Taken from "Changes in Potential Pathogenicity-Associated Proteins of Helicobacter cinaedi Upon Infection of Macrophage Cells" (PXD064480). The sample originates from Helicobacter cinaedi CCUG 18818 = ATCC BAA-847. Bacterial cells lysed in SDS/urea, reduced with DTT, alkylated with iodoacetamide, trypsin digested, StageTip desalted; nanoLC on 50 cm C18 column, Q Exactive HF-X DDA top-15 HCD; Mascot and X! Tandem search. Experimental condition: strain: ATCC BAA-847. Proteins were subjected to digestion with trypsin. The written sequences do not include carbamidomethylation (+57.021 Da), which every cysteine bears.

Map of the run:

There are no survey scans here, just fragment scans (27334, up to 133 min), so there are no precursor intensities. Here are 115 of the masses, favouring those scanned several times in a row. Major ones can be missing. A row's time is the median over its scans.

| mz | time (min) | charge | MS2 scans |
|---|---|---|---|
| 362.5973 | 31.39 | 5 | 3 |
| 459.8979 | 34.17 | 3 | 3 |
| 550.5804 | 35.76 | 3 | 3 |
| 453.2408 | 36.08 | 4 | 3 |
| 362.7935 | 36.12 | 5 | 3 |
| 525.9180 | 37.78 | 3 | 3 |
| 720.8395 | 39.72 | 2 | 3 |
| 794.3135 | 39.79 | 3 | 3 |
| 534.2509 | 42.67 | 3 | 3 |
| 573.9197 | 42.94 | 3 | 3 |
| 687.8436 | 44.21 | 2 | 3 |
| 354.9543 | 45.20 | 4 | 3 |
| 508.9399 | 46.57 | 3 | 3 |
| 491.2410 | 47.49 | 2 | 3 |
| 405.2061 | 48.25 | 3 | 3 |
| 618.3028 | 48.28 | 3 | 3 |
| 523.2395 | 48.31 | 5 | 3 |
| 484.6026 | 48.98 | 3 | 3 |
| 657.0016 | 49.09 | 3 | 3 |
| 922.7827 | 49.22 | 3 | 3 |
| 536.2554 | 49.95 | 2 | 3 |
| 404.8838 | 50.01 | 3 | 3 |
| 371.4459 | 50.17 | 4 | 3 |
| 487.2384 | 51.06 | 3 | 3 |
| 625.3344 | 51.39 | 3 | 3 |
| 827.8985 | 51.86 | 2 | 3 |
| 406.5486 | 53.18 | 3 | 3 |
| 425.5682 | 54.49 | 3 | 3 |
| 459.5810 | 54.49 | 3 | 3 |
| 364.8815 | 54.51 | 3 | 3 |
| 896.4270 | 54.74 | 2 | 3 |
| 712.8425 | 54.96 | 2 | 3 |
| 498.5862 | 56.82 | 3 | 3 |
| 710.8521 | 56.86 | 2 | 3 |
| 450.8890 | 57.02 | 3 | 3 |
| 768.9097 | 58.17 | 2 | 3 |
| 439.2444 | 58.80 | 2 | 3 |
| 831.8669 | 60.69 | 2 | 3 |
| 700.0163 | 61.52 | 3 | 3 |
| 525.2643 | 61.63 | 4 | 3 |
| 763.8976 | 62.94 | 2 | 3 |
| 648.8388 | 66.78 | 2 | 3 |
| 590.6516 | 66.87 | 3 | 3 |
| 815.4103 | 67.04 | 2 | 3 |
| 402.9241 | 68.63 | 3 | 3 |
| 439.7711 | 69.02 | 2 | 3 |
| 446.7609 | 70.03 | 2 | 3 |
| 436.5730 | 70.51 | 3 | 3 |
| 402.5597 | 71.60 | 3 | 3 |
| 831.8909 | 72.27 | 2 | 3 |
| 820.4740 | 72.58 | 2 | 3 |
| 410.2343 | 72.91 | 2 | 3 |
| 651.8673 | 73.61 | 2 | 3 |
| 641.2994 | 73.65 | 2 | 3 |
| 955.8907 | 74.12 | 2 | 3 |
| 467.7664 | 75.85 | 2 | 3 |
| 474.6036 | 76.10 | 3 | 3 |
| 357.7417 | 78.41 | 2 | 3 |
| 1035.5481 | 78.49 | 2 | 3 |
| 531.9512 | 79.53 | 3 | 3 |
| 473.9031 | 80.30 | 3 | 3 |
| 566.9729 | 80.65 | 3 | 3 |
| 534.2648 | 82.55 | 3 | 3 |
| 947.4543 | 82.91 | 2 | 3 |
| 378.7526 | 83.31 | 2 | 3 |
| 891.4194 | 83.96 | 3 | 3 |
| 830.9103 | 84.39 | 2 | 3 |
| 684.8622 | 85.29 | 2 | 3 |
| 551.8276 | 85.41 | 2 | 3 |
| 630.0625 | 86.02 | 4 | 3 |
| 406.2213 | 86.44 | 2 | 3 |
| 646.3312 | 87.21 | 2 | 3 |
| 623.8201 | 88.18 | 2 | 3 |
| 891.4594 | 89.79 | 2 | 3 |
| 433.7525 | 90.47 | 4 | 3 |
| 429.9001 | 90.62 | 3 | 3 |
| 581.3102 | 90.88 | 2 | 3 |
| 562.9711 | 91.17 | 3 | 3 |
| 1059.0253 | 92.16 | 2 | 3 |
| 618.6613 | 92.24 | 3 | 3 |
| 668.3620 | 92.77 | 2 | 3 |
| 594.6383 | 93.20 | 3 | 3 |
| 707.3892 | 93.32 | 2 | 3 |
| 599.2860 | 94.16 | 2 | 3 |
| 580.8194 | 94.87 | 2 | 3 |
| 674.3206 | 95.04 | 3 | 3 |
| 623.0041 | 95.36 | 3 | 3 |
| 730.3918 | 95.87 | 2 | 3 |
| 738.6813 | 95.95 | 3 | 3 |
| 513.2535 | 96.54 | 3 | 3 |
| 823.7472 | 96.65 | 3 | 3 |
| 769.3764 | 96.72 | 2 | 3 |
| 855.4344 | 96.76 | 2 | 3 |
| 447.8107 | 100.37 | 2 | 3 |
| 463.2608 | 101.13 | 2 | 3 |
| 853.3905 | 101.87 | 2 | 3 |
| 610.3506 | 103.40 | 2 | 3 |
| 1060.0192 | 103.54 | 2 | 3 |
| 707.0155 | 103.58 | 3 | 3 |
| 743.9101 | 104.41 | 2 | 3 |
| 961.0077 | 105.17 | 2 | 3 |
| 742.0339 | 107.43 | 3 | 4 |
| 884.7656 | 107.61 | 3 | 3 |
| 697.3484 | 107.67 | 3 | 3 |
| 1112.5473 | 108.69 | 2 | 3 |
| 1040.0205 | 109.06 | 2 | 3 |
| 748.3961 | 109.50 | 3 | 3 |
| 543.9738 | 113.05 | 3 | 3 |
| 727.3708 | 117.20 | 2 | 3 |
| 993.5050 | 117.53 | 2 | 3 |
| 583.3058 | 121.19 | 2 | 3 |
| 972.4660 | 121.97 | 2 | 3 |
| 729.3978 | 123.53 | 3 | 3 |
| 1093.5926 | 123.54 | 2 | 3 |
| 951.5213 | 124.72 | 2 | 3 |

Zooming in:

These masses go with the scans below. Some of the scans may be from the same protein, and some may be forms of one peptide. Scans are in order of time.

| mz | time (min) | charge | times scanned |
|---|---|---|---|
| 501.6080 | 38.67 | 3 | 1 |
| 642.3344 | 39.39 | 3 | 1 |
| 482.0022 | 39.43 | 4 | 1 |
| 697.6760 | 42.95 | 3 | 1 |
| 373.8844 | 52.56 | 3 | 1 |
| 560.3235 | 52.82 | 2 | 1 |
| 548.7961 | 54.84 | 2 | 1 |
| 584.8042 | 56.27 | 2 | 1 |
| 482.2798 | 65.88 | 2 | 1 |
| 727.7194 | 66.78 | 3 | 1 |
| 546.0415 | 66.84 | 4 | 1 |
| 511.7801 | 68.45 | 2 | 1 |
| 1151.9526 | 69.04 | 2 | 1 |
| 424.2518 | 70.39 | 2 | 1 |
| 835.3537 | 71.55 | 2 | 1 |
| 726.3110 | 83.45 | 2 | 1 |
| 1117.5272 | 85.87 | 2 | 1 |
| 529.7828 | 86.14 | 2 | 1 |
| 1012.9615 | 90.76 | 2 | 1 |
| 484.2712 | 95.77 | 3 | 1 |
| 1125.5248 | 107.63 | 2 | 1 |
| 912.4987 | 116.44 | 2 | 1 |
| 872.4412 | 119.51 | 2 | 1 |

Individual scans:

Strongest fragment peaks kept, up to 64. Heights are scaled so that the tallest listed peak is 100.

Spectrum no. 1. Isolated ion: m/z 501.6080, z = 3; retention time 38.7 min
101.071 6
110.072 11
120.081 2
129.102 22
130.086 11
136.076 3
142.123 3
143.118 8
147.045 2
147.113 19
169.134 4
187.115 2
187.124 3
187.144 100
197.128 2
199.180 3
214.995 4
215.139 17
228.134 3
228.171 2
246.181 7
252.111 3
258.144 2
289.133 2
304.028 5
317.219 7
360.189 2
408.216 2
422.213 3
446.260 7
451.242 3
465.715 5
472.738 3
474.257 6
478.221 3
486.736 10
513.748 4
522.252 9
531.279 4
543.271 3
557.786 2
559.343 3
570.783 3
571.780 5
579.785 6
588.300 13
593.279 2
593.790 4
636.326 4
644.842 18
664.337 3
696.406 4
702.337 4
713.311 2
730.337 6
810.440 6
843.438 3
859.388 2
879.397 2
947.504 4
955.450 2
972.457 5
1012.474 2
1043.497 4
Fragment assignments:
110.072 immonium H
129.102 y1-H2O
130.086 y1-NH3
147.113 y1
187.144 a2
197.128 b2-H2O
215.139 b2
228.134 int. IN
228.171 y2-H2O
246.181 y2
252.111 int. NH
317.219 y3
446.260 y4
472.738 b8^2
474.257 y8^2
531.279 y9^2
559.343 y5
579.785 y10-NH3^2
588.300 y10^2
636.326 y11-NH3^2
644.842 y11^2
696.406 y6
810.440 y7
947.504 y8
Call: TLINNHNHIEAVK [99%]

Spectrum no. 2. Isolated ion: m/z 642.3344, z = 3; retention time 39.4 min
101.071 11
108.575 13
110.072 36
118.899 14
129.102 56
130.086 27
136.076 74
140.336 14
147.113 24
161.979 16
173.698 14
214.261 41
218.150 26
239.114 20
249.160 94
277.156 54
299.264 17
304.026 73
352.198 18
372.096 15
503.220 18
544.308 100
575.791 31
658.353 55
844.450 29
Fragment assignments:
101.071 immonium Q
110.072 immonium H
129.102 y1-H2O
130.086 y1-NH3
136.076 immonium Y
147.113 y1
218.150 y2
239.114 int. HT
249.160 a2
277.156 b2
352.198 int. LHT
544.308 y5
575.791 b10-H2O^2
658.353 y6
844.450 y8
Call: IYLHTHSTQSVNPTQAK [90%]

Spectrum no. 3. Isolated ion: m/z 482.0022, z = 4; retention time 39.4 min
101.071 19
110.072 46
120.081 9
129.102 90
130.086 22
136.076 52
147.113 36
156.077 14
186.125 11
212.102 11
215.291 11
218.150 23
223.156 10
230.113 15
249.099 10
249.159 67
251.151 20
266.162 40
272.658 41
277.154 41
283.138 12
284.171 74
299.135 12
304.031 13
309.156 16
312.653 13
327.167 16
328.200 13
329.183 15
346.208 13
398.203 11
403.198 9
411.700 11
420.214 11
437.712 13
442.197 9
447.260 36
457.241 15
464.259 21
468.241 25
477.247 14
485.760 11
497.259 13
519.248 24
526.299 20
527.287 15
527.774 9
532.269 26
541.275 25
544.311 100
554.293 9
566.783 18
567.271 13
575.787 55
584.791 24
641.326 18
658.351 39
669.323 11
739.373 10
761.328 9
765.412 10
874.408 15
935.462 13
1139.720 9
Same neutral mass as scan 2, at another charge and at about the same time. Recurring here: that scan's b2, y1, y2, y5 and y6.
Fragment assignments:
101.071 immonium Q
110.072 immonium H
129.102 y1-H2O
130.086 y1-NH3
136.076 immonium Y
147.113 y1
212.102 int. NP
218.150 y2
223.156 int. LH-CO
230.113 int. TQ
249.159 a2
251.151 int. LH
272.658 y5^2
277.154 b2
309.156 int. PTQ-H2O
327.167 int. PTQ
328.200 y3-H2O
329.183 y3-NH3
346.208 y3
398.203 int. SVNP
447.260 y4
468.241 b8-H2O^2
477.247 b8^2
526.299 y5-H2O
532.269 b9-H2O^2
541.275 b9^2
544.311 y5
575.787 b10-H2O^2
584.791 b10^2
641.326 y6-NH3
658.351 y6
765.412 b6
935.462 b8-H2O
Call: IYLHTHSTQSVNPTQAK [99%]

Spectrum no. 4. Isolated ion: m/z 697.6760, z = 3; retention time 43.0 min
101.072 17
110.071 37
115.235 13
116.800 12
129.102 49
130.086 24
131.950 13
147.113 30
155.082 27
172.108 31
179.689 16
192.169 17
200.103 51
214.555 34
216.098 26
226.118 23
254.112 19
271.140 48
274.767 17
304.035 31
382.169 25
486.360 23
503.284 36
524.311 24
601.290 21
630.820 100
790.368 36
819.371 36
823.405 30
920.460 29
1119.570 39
Fragment assignments:
101.072 a1
129.102 y1-H2O
130.086 y1-NH3
147.113 y1
172.108 a2
200.103 b2
216.098 int. SQ
254.112 b3-NH3
271.140 b3
382.169 b4-NH3
503.284 y4
601.290 y5-NH3
790.368 y14^2
823.405 b8-H2O
920.460 y8
1119.570 y10
Call: QAAQISQNMAQSSKDVEQK [90%]

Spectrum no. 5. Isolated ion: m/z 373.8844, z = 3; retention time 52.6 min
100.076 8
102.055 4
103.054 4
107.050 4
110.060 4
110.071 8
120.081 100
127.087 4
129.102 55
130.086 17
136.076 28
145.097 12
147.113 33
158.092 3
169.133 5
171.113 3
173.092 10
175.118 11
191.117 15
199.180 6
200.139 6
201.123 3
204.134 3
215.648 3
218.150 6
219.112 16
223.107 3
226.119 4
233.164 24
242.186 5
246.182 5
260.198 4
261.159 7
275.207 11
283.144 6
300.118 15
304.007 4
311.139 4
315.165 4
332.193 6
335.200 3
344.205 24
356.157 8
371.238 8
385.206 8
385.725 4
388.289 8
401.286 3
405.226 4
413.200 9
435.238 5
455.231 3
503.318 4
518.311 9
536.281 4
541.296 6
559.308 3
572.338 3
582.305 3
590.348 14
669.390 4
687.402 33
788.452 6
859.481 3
Fragment assignments:
120.081 immonium F
129.102 y1-H2O
130.086 y1-NH3
145.097 int. AT-CO
147.113 y1
173.092 int. AT
191.117 int. FA-CO
219.112 int. FA
233.164 a2
242.186 int. LK
261.159 b2
275.207 y2
300.118 int. PSD
332.193 b3
335.200 y6-H2O^2
344.205 y6^2
385.725 y7-H2O^2
388.289 y3
413.200 int. PSDL
503.318 y4
541.296 int. PSDLK
572.338 y5-H2O
590.348 y5
669.390 y6-H2O
687.402 y6
788.452 y7
859.481 y8
Call: LFATPSDLKK [99%]

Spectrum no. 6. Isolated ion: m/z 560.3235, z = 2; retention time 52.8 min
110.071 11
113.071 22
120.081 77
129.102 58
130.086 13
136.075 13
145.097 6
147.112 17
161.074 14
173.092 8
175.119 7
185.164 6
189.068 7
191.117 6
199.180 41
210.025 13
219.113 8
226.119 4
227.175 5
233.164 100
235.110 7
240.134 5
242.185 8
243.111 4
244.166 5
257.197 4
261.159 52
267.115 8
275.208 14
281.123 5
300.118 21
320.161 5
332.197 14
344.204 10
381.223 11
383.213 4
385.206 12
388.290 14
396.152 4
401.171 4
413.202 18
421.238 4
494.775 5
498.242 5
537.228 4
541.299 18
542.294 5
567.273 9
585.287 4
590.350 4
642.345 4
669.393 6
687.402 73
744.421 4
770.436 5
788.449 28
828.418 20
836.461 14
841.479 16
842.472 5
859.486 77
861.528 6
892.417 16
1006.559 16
The same neutral mass as scan 5, in a different charge state and at about the same time. Recurring here: that scan's y1, y2, y3, y5, y6, y6^2, y7 and y8.
Fragment assignments:
120.081 immonium F
129.102 y1-H2O
130.086 y1-NH3
145.097 int. AT-CO
147.112 y1
173.092 int. AT
191.117 int. FA-CO
219.113 int. FA
233.164 a2
242.185 int. LK
257.197 y2-H2O
261.159 b2
275.208 y2
300.118 int. PSD
320.161 int. FAT
332.197 b3
344.204 y6^2
388.290 y3
413.202 int. PSDL
421.238 y8-H2O^2
494.775 y9-H2O^2
541.299 int. PSDLK
590.350 y5
669.393 y6-H2O
687.402 y6
770.436 y7-H2O
788.449 y7
841.479 y8-H2O
859.486 y8
1006.559 y9
Call: LFATPSDLKK [99%]

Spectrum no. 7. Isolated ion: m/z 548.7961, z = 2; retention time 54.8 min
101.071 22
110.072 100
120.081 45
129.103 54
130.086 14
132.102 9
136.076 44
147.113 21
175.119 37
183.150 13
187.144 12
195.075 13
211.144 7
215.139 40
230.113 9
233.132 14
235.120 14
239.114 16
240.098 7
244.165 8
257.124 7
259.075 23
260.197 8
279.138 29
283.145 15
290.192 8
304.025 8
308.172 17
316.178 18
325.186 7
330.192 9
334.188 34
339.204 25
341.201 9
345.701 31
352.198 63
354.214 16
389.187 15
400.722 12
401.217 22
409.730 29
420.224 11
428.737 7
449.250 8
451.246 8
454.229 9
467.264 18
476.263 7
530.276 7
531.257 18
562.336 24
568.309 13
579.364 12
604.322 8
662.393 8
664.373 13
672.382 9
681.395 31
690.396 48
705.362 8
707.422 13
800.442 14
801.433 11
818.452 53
Fragment assignments: none made
Call: not identified

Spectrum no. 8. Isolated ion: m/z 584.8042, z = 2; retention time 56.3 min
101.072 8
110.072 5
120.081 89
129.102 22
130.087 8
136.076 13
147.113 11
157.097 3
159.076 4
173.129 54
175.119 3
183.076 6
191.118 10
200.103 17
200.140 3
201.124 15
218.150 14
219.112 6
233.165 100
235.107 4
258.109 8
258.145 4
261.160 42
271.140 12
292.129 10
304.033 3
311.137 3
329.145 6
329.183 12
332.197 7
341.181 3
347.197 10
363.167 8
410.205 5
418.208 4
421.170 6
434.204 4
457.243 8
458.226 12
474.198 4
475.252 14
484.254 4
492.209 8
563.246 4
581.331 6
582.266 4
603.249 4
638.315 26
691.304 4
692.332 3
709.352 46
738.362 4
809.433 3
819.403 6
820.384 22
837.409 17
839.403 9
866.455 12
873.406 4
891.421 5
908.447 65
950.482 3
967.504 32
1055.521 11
Fragment assignments:
101.072 immonium Q
120.081 immonium F
129.102 y1-H2O
130.087 y1-NH3
136.076 immonium Y
147.113 y1
191.118 int. FA-CO
200.103 int. AQ
200.140 y2-H2O
201.124 y2-NH3
218.150 y2
219.112 int. FA
233.165 a2
235.107 int. AY
258.109 int. QE
261.160 b2
271.140 int. AQA
292.129 int. YQ
311.137 int. QEA-H2O
329.145 int. QEA
329.183 y3-H2O
332.197 b3
363.167 int. QAY
410.205 y7-H2O^2
418.208 int. FAQA
421.170 int. YQE
434.204 int. AQAY
457.243 y4-H2O
458.226 y4-NH3
475.252 y4
492.209 int. AYQE
638.315 y5
692.332 y6-NH3
709.352 y6
819.403 y7-H2O
820.384 y7-NH3
837.409 y7
891.421 y8-NH3
908.447 y8
1055.521 y9
Call: LFAQAYQEAK [99%]

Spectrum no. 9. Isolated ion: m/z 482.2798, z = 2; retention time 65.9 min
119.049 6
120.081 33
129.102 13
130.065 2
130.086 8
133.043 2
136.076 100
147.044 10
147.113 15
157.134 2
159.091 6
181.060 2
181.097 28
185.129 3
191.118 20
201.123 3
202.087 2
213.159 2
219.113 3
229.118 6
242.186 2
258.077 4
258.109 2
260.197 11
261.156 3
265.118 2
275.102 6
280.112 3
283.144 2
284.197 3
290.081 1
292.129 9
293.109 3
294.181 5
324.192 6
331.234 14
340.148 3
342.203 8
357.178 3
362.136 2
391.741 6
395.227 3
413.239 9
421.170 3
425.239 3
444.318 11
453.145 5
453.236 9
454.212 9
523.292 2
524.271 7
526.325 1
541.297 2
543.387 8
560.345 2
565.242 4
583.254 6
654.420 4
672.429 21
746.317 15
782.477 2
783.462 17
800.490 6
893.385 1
Fragment assignments:
129.102 y1-H2O
130.086 y1-NH3
136.076 immonium Y
147.113 y1
157.134 int. LA-CO
185.129 int. LA
201.123 int. EV-CO
213.159 int. VL
229.118 int. EV
242.186 y2-H2O
258.109 int. QE
260.197 y2
275.102 b2-NH3
284.197 int. VLA
292.129 b2
324.192 int. EVL-H2O
331.234 y3
342.203 int. EVL
357.178 int. QEV
391.741 y7-H2O^2
413.239 int. EVLA
421.170 b3
444.318 y4
543.387 y5
654.420 y6-H2O
672.429 y6
782.477 y7-H2O
783.462 y7-NH3
800.490 y7
Call: YQEVLALK [99%]
Probably mixed in: AFYECFK, charge 2, m/z 482.72; its peaks: b2 219.113, y2 294.181, y3 454.212, y4 583.254, y5 746.317, y6 893.385

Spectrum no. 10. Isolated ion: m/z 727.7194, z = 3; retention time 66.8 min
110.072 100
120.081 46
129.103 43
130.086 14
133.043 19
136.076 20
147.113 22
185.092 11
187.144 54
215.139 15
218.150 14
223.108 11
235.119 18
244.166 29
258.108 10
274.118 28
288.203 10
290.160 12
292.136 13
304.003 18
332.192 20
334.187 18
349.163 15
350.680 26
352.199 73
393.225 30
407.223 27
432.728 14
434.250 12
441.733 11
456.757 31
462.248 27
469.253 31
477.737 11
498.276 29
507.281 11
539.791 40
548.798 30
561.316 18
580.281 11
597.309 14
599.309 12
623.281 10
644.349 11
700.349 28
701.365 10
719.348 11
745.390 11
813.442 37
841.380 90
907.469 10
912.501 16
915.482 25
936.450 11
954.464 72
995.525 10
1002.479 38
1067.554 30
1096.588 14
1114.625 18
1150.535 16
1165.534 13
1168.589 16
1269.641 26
Fragment assignments:
110.072 immonium H
129.103 y1-H2O
130.086 y1-NH3
147.113 y1
187.144 a2
215.139 b2
218.150 y2
235.119 int. HP
258.108 int. EQ
332.192 y3
334.187 b3-H2O
349.163 int. PGHG
350.680 b7^2
352.199 b3
407.223 b8^2
456.757 b9^2
462.248 int. PGHGI
469.253 y4
477.737 y8^2
498.276 b10-H2O^2
507.281 b10^2
548.798 b11-H2O^2
561.316 int. PGHGIV
580.281 y5-NH3
597.309 y5
700.349 b7
813.442 b8
841.380 y7
912.501 b9
915.482 y17^2
936.450 y8-H2O
954.464 y8
1067.554 y9
1096.588 b11-H2O
1168.589 y10
1269.641 y11
Call: TIHPGHGIVTTLIDEQHNAK [99%]

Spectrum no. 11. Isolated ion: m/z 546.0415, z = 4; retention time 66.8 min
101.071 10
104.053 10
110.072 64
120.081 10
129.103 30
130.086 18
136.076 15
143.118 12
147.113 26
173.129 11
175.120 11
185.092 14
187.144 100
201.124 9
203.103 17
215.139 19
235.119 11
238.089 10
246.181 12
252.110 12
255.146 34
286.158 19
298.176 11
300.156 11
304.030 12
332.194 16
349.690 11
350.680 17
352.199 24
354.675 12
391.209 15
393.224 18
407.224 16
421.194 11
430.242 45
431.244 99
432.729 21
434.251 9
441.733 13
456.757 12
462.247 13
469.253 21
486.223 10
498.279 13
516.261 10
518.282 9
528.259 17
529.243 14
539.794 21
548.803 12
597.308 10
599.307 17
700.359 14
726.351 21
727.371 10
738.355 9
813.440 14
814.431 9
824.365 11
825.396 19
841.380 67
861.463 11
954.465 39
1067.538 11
The same neutral mass as scan 10, in a different charge state and at about the same time. Recurring here: scan 10's b9^2, y1, y3, y4, y5, y7, y8 and y9.
Fragment assignments:
101.071 immonium Q
110.072 immonium H
129.103 y1-H2O
130.086 y1-NH3
147.113 y1
185.092 int. TT-H2O
187.144 a2
201.124 y2-NH3
203.103 int. TT
215.139 b2
235.119 int. HP
252.110 int. HN
332.194 y3
350.680 b7^2
352.199 b3
354.675 y6-H2O^2
407.224 b8^2
421.194 y7^2
431.244 b4-H2O
456.757 b9^2
462.247 int. PGHGI
469.253 y4
486.223 int. IDEQ
498.279 b10-H2O^2
548.803 b11-H2O^2
597.308 y5
700.359 b7
726.351 y6
813.440 b8
824.365 y7-NH3
841.380 y7
954.465 y8
1067.538 y9
Call: TIHPGHGIVTTLIDEQHNAK [99%]

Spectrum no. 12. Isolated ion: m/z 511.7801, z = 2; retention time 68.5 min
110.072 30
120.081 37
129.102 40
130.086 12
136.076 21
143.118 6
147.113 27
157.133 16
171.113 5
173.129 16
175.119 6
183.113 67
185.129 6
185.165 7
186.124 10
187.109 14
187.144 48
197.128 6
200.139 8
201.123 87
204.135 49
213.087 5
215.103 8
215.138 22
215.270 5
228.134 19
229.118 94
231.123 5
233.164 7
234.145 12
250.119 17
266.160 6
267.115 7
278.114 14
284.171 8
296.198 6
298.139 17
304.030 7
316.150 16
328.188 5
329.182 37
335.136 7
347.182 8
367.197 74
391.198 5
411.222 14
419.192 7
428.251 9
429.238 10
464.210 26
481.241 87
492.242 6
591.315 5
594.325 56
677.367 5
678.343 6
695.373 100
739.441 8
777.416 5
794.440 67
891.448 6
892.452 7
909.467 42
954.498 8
Fragment assignments:
129.102 y1-H2O
130.086 y1-NH3
136.076 immonium Y
147.113 y1
186.124 y2-H2O
187.109 y2-NH3
187.144 int. TI-CO
197.128 int. TI-H2O
200.139 int. IN-CO
201.123 a2
204.135 y2
215.103 int. DV
215.138 int. TI
228.134 int. IN
229.118 b2
250.119 int. NY-CO
278.114 int. NY
298.139 int. DVT-H2O
316.150 int. DVT
328.188 b3
329.182 int. TIN
335.136 int. NYG
367.197 y3
391.198 int. INY
411.222 b4-H2O
428.251 int. VTIN
429.238 b4
464.210 y4-NH3
481.241 y4
492.242 int. TINY
594.325 y5
677.367 y6-H2O
678.343 y6-NH3
695.373 y6
777.416 y7-NH3
794.440 y7
909.467 y8
Call: LDVTINYGK [99%]

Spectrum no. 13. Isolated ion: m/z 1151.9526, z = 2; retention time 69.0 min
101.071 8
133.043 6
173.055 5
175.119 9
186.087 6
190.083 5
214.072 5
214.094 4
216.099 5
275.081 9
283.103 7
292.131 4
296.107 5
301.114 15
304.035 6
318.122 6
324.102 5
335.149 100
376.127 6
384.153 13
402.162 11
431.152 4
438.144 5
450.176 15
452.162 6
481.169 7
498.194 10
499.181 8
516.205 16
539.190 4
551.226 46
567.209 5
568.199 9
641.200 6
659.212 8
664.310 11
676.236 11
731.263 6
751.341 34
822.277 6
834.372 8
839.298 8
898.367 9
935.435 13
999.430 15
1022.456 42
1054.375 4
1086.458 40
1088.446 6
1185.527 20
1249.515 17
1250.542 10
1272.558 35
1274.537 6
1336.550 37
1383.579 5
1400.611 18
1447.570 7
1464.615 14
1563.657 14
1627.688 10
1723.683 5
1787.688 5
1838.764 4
Fragment assignments: none made
Call: unassigned

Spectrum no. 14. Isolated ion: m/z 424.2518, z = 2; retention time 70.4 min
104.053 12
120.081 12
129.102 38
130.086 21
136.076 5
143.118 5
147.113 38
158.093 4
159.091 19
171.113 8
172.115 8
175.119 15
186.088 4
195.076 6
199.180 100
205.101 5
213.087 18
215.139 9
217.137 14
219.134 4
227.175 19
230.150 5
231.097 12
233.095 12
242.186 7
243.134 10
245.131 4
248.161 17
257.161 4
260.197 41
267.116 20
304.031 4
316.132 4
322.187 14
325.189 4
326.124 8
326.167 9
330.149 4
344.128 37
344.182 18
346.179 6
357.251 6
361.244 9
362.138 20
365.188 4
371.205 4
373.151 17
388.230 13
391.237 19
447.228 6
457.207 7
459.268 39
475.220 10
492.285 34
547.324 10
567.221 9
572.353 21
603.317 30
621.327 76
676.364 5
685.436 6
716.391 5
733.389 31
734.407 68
Fragment assignments:
104.053 immonium M
129.102 y1-H2O
130.086 y1-NH3
147.113 y1
199.180 a2
205.101 int. TM-CO
213.087 int. ET-H2O
215.139 int. LE-CO
217.137 int. ML-CO
227.175 b2
231.097 int. ET
233.095 int. TM
242.186 y2-H2O
243.134 int. LE
245.131 int. ML
260.197 y2
344.128 int. ETM-H2O
344.182 int. LET
346.179 int. TML
362.138 int. ETM
391.237 y3
475.220 int. LETM
492.285 y4
603.317 y5-H2O
621.327 y5
734.407 y6
Call: LLETMLK [99%]
Probably mixed in: LGEWLTK, charge 2, m/z 423.74; its peaks: b2 171.113, y2 248.161, y3 361.244, y4 547.324, y5 676.364, y6 733.389

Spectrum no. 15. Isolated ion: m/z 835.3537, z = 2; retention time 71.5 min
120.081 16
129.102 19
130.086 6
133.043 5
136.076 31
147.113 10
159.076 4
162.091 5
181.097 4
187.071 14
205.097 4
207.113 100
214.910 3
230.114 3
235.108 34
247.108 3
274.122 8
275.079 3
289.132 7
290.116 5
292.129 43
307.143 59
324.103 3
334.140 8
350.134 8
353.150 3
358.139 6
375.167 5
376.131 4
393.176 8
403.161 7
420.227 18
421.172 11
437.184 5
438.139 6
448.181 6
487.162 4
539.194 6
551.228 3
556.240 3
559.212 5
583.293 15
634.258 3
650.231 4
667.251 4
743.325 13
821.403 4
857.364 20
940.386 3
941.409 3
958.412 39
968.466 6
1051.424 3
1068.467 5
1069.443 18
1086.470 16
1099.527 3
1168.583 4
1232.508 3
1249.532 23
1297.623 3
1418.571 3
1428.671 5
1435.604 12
Fragment assignments:
120.081 immonium F
129.102 y1-H2O
130.086 y1-NH3
133.043 immonium C(cam)
136.076 immonium Y
147.113 y1
159.076 int. GE-CO
187.071 int. GE
205.097 int. FG
207.113 a2
230.114 int. QT
235.108 b2
274.122 b3-H2O
275.079 int. NC
289.132 y2-H2O
290.116 y2-NH3
292.129 b3
307.143 y2
324.103 int. CY
334.140 int. FGE
350.134 int. GEY
376.131 int. TNC
393.176 a4
403.161 b4-H2O
420.227 y3
421.172 b4
437.184 int. CYI
539.194 int. TNCY
551.228 int. NCYI
583.293 y4
743.325 y5
857.364 y6
958.412 y7
1068.467 y8-H2O
1069.443 y8-NH3
1086.470 y8
1232.508 y9-NH3
1249.532 y9
1418.571 y11-NH3
1435.604 y11
Call: SFGEYQTNCYICK [99%]

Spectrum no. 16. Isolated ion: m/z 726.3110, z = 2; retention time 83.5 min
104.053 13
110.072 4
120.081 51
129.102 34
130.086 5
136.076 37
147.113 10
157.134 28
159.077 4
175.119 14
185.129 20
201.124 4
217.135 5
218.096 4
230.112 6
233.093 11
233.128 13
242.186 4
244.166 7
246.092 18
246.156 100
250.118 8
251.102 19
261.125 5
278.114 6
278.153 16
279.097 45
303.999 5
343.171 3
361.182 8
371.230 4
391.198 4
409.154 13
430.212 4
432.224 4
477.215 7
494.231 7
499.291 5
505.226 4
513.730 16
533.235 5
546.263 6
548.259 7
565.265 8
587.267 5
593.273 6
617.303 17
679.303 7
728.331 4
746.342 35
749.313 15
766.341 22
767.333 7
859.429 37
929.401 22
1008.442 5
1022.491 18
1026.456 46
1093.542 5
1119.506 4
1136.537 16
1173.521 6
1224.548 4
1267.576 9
Fragment assignments:
104.053 immonium M
120.081 immonium F
129.102 y1-H2O
130.086 y1-NH3
136.076 immonium Y
147.113 y1
251.102 a2
261.125 y2-NH3
278.153 y2
279.097 b2
494.231 y4
513.730 y9^2
533.235 int. PYSNA
565.265 y5
587.267 y10^2
679.303 y6
749.313 y7-NH3
766.341 y7
929.401 y8
1008.442 y9-H2O
1026.456 y9
1173.521 y10
Call: YDFPYSNATDMK [99%]

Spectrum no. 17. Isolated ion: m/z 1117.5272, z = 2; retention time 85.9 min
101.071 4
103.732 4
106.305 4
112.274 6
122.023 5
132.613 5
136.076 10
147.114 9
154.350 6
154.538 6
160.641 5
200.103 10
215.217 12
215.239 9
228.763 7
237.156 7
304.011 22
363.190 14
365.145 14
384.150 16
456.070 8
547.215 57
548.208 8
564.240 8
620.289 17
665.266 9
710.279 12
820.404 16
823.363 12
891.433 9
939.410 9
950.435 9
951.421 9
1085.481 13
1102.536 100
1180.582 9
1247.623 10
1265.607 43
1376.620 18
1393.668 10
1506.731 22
Fragment assignments:
101.071 a1
136.076 immonium Y
147.114 y1
200.103 b2
363.190 y3
365.145 int. SNY
384.150 b4-NH3
547.215 b5-NH3
564.240 b5
620.289 y5
710.279 b6-NH3
820.404 y7
823.363 b7-NH3
891.433 y8
950.435 b8-H2O
951.421 b8-NH3
1102.536 y10
1265.607 y11
1376.620 y12-NH3
1393.668 y12
1506.731 y13
Call: QASNYYLQYPNASLQESEK isolated at M+1 [99%]

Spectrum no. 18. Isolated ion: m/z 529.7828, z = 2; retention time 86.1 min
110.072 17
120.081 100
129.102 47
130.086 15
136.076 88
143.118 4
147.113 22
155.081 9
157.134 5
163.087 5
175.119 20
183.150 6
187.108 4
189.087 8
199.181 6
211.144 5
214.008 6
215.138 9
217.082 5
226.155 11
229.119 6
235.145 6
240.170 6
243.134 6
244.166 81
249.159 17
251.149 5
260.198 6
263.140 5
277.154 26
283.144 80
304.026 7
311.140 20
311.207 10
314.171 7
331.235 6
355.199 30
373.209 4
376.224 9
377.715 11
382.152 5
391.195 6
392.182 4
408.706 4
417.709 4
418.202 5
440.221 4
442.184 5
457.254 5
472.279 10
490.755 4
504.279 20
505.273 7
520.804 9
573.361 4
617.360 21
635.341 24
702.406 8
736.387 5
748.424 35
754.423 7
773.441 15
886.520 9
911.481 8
Fragment assignments:
120.081 immonium F
129.102 y1-H2O
130.086 y1-NH3
136.076 immonium Y
147.113 y1
226.155 y2-H2O
229.119 int. VE
235.145 int. YV-CO
244.166 y2
249.159 int. YL-CO
263.140 int. YV
277.154 int. YL
283.144 a2
311.140 b2
355.199 y3-H2O
373.209 y3
376.224 int. LYV
392.182 int. YVE
440.221 int. YLY
472.279 y4
635.341 y5
748.424 y6
911.481 y7
Call: FYLYVEPK [99%]

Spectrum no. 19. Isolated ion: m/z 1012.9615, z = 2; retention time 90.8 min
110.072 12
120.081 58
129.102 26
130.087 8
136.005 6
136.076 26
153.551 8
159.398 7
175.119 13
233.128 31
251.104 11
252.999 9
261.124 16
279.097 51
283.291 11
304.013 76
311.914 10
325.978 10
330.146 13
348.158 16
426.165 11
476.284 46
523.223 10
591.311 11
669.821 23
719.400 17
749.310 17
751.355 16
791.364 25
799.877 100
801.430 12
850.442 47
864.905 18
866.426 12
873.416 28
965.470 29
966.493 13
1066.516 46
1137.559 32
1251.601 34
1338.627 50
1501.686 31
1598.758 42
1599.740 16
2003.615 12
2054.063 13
Fragment assignments:
120.081 immonium F
136.076 immonium Y
175.119 y1
233.128 int. PY-CO
251.104 a2
261.124 int. PY
279.097 b2
330.146 int. PYS-H2O
348.158 int. PYS
426.165 b3
476.284 y4
523.223 b4
591.311 y5
669.821 y12^2
719.400 y6
751.355 y13^2
791.364 y14-NH3^2
799.877 y14^2
850.442 y7
864.905 y15-NH3^2
873.416 y15^2
965.470 y8
1066.516 y9
1137.559 y10
1251.601 y11
1338.627 y12
1501.686 y13
1598.758 y14
Call: YDFPYSNATDMKDSLTR isolated at M+1 [99%]

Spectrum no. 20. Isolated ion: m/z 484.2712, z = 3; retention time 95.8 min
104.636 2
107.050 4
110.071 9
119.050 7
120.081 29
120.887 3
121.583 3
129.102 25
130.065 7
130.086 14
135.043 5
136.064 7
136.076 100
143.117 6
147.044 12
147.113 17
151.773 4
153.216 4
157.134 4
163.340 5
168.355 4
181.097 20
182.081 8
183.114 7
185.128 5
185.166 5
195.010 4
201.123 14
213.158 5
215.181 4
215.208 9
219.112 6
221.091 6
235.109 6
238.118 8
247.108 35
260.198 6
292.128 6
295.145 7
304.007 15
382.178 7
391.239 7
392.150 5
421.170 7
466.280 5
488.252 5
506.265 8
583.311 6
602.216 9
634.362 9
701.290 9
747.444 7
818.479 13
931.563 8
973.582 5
Relative to scan 9, this peptide measures about 487.25 Da heavier. The peaks in common include that scan's b2, b3, y1 and y2. Moved by the same mass: scan 9's y3 to 818.479 (y7 here), y4 to 931.563 (y8 here).
Fragment assignments:
129.102 y1-H2O
130.086 y1-NH3
136.076 immonium Y
147.113 y1
260.198 y2
292.128 b2
391.239 y3
421.170 b3
466.280 y8^2
488.252 y4-H2O
506.265 y4
634.362 y5
747.444 y6
818.479 y7
931.563 y8
Call: YQEVLALKDMLK [99%]

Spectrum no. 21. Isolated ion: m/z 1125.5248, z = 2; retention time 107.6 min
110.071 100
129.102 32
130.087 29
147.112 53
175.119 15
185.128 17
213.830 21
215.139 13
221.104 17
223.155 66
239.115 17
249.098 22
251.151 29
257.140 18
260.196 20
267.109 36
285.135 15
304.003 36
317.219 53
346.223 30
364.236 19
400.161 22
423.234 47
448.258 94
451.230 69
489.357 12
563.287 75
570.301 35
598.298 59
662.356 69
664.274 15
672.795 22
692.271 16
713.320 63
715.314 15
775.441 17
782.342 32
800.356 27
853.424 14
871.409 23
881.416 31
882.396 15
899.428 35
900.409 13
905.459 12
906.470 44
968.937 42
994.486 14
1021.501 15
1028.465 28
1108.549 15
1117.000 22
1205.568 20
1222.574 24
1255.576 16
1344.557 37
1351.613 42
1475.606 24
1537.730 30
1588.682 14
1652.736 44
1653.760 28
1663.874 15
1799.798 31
Fragment assignments:
110.071 immonium H
129.102 y1-H2O
130.087 y1-NH3
147.112 y1
185.128 b2
239.115 int. EH-CO
249.098 int. EH-H2O
257.140 int. HF-CO
260.196 y2
267.109 int. EH
285.135 int. HF
317.219 y3
400.161 int. HFD
423.234 a4
448.258 y4
451.230 b4
563.287 y5
570.301 a5
598.298 b5
662.356 y6
664.274 b12-NH3^2
672.795 b12^2
713.320 b6
775.441 y7
782.342 b7-H2O
800.356 b7
881.416 b8-H2O
899.428 b8
900.409 y16^2
906.470 y8
968.937 y17^2
1021.501 y9
1028.465 b9
1108.549 y10
1117.000 prec-NH3^2
1205.568 y11-NH3
1222.574 y11
1344.557 b12
1351.613 y12
1475.606 b13
1537.730 y14
1588.682 b14
1652.736 y15
1799.798 y16
Call: ALEHFDSVENSDMIVDMGIK [99%]

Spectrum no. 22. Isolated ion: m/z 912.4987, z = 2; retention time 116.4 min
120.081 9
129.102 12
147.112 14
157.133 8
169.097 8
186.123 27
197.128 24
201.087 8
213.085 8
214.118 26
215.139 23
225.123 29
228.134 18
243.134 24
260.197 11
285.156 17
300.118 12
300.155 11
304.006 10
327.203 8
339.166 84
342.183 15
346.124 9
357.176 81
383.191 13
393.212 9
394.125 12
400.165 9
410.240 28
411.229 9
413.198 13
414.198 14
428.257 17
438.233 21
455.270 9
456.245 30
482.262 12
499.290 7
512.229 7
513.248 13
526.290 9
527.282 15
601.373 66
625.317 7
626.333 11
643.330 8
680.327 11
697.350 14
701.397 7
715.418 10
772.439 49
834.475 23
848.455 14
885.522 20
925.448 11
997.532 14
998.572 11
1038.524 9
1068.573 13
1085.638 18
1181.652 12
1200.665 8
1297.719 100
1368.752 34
Fragment assignments:
120.081 immonium F
129.102 y1-H2O
147.112 y1
157.133 a2
300.155 b3
512.229 b5-H2O
625.317 b6-H2O
643.330 b6
834.475 y7
997.532 y8
1068.573 y9
1181.652 y10
Call: AIDETLIAYPQTIFTK [80%]

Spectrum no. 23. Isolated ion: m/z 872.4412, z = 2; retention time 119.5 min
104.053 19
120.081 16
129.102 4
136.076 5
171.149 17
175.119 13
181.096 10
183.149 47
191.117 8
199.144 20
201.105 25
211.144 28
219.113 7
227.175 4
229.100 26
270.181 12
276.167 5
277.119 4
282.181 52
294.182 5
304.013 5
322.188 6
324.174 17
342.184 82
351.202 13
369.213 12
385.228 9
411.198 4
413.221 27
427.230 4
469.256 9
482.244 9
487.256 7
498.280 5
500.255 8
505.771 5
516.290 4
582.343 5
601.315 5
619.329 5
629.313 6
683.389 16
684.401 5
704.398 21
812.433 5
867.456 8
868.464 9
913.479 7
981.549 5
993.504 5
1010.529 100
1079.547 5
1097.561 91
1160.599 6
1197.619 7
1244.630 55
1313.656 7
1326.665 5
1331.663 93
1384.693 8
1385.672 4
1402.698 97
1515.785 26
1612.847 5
Fragment assignments:
104.053 immonium M
120.081 immonium F
175.119 y1
183.149 int. PI-CO
201.105 a2
211.144 int. PI
229.100 b2
282.181 int. PIA
322.188 y2
324.174 b3-H2O
342.184 b3
369.213 int. PIAS
385.228 a4
413.221 b4
469.256 y3
482.244 b5-H2O
500.255 b5
505.771 y8^2
582.343 y4
629.313 b6-H2O
683.389 y5
812.433 y6
913.479 y7
993.504 y8-NH3
1010.529 y8
1079.547 y9-H2O
1097.561 y9
1244.630 y10
1313.656 y11-H2O
1331.663 y11
1384.693 y12-H2O
1385.672 y12-NH3
1402.698 y12
1515.785 y13
1612.847 y14
Call: MPIASFSPTETLFFR [99%]

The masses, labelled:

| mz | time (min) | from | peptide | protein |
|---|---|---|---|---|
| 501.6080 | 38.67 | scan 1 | TLINNHNHIEAVK | Tetratricopeptide repeat protein (A0ABN0BA97) |
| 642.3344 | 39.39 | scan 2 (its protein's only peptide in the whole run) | IYLHTHSTQSVNPTQAK | hemK (rests on one peptide) |
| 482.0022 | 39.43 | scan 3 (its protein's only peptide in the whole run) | IYLHTHSTQSVNPTQAK | hemK (rests on one peptide) |
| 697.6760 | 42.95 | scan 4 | QAAQISQNMAQSSKDVEQK | Tetratricopeptide repeat protein (A0ABN0BA97) |
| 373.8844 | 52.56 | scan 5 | LFATPSDLKK | Tetratricopeptide repeat protein (A0ABN0BA97) |
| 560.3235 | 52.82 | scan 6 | LFATPSDLKK | Tetratricopeptide repeat protein (A0ABN0BA97) |
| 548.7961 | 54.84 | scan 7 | unknown | - |
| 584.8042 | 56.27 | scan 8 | LFAQAYQEAK | Tetratricopeptide repeat protein (A0ABN0BA97) |
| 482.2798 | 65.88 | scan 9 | YQEVLALK | Tetratricopeptide repeat protein (A0ABN0BA97) |
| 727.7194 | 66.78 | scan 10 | TIHPGHGIVTTLIDEQHNAK | ycbL |
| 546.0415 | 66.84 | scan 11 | TIHPGHGIVTTLIDEQHNAK | ycbL |
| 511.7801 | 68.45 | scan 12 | LDVTINYGK | Tetratricopeptide repeat protein (A0ABN0BA97) |
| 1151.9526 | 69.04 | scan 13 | unknown | - |
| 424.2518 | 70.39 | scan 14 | LLETMLK | Tetratricopeptide repeat protein (A0ABN0BA97) |
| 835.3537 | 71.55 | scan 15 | SFGEYQTNCYICK | ycbL |
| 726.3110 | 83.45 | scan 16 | YDFPYSNATDMK | ycbL |
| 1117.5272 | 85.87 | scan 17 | QASNYYLQYPNASLQESEK isolated at M+1 | Tetratricopeptide repeat protein (A0ABN0BA97) |
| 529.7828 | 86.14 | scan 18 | FYLYVEPK | Tetratricopeptide repeat protein (A0ABN0BA97) |
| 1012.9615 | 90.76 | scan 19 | YDFPYSNATDMKDSLTR isolated at M+1 | ycbL |
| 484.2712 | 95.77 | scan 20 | YQEVLALKDMLK | Tetratricopeptide repeat protein (A0ABN0BA97) |
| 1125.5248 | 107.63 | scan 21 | ALEHFDSVENSDMIVDMGIK | Tetratricopeptide repeat protein (A0ABN0BA97) |
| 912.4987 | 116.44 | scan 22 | AIDETLIAYPQTIFTK (uncertain) | Tetratricopeptide repeat protein (A0ABN0BA97), if the peptide is right |
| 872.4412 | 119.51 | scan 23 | MPIASFSPTETLFFR | Tetratricopeptide repeat protein (A0ABN0BA97) |

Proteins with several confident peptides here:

- Scans 1, 4, 5, 6, 8, 9, 12, 14, 17, 18, 20, 21 and 23: 12 peptides of Tetratricopeptide repeat protein (HCCG_01003, A0ABN0BA97). These scans cover residues 17-25, 64-78, 88-95, 100-109, 188-200, 225-244, 315-324, 352-358, 499-510, 534-552 and 567-585 of its 786 residues. Scan 22 may belong here too.
- Scans 10, 11, 15, 16 and 19: 4 peptides of Metallo-beta-lactamase family protein (ycbL, A0AAI8QHP5). These scans cover residues 25-37, 169-185 and 196-215 of its 225 residues.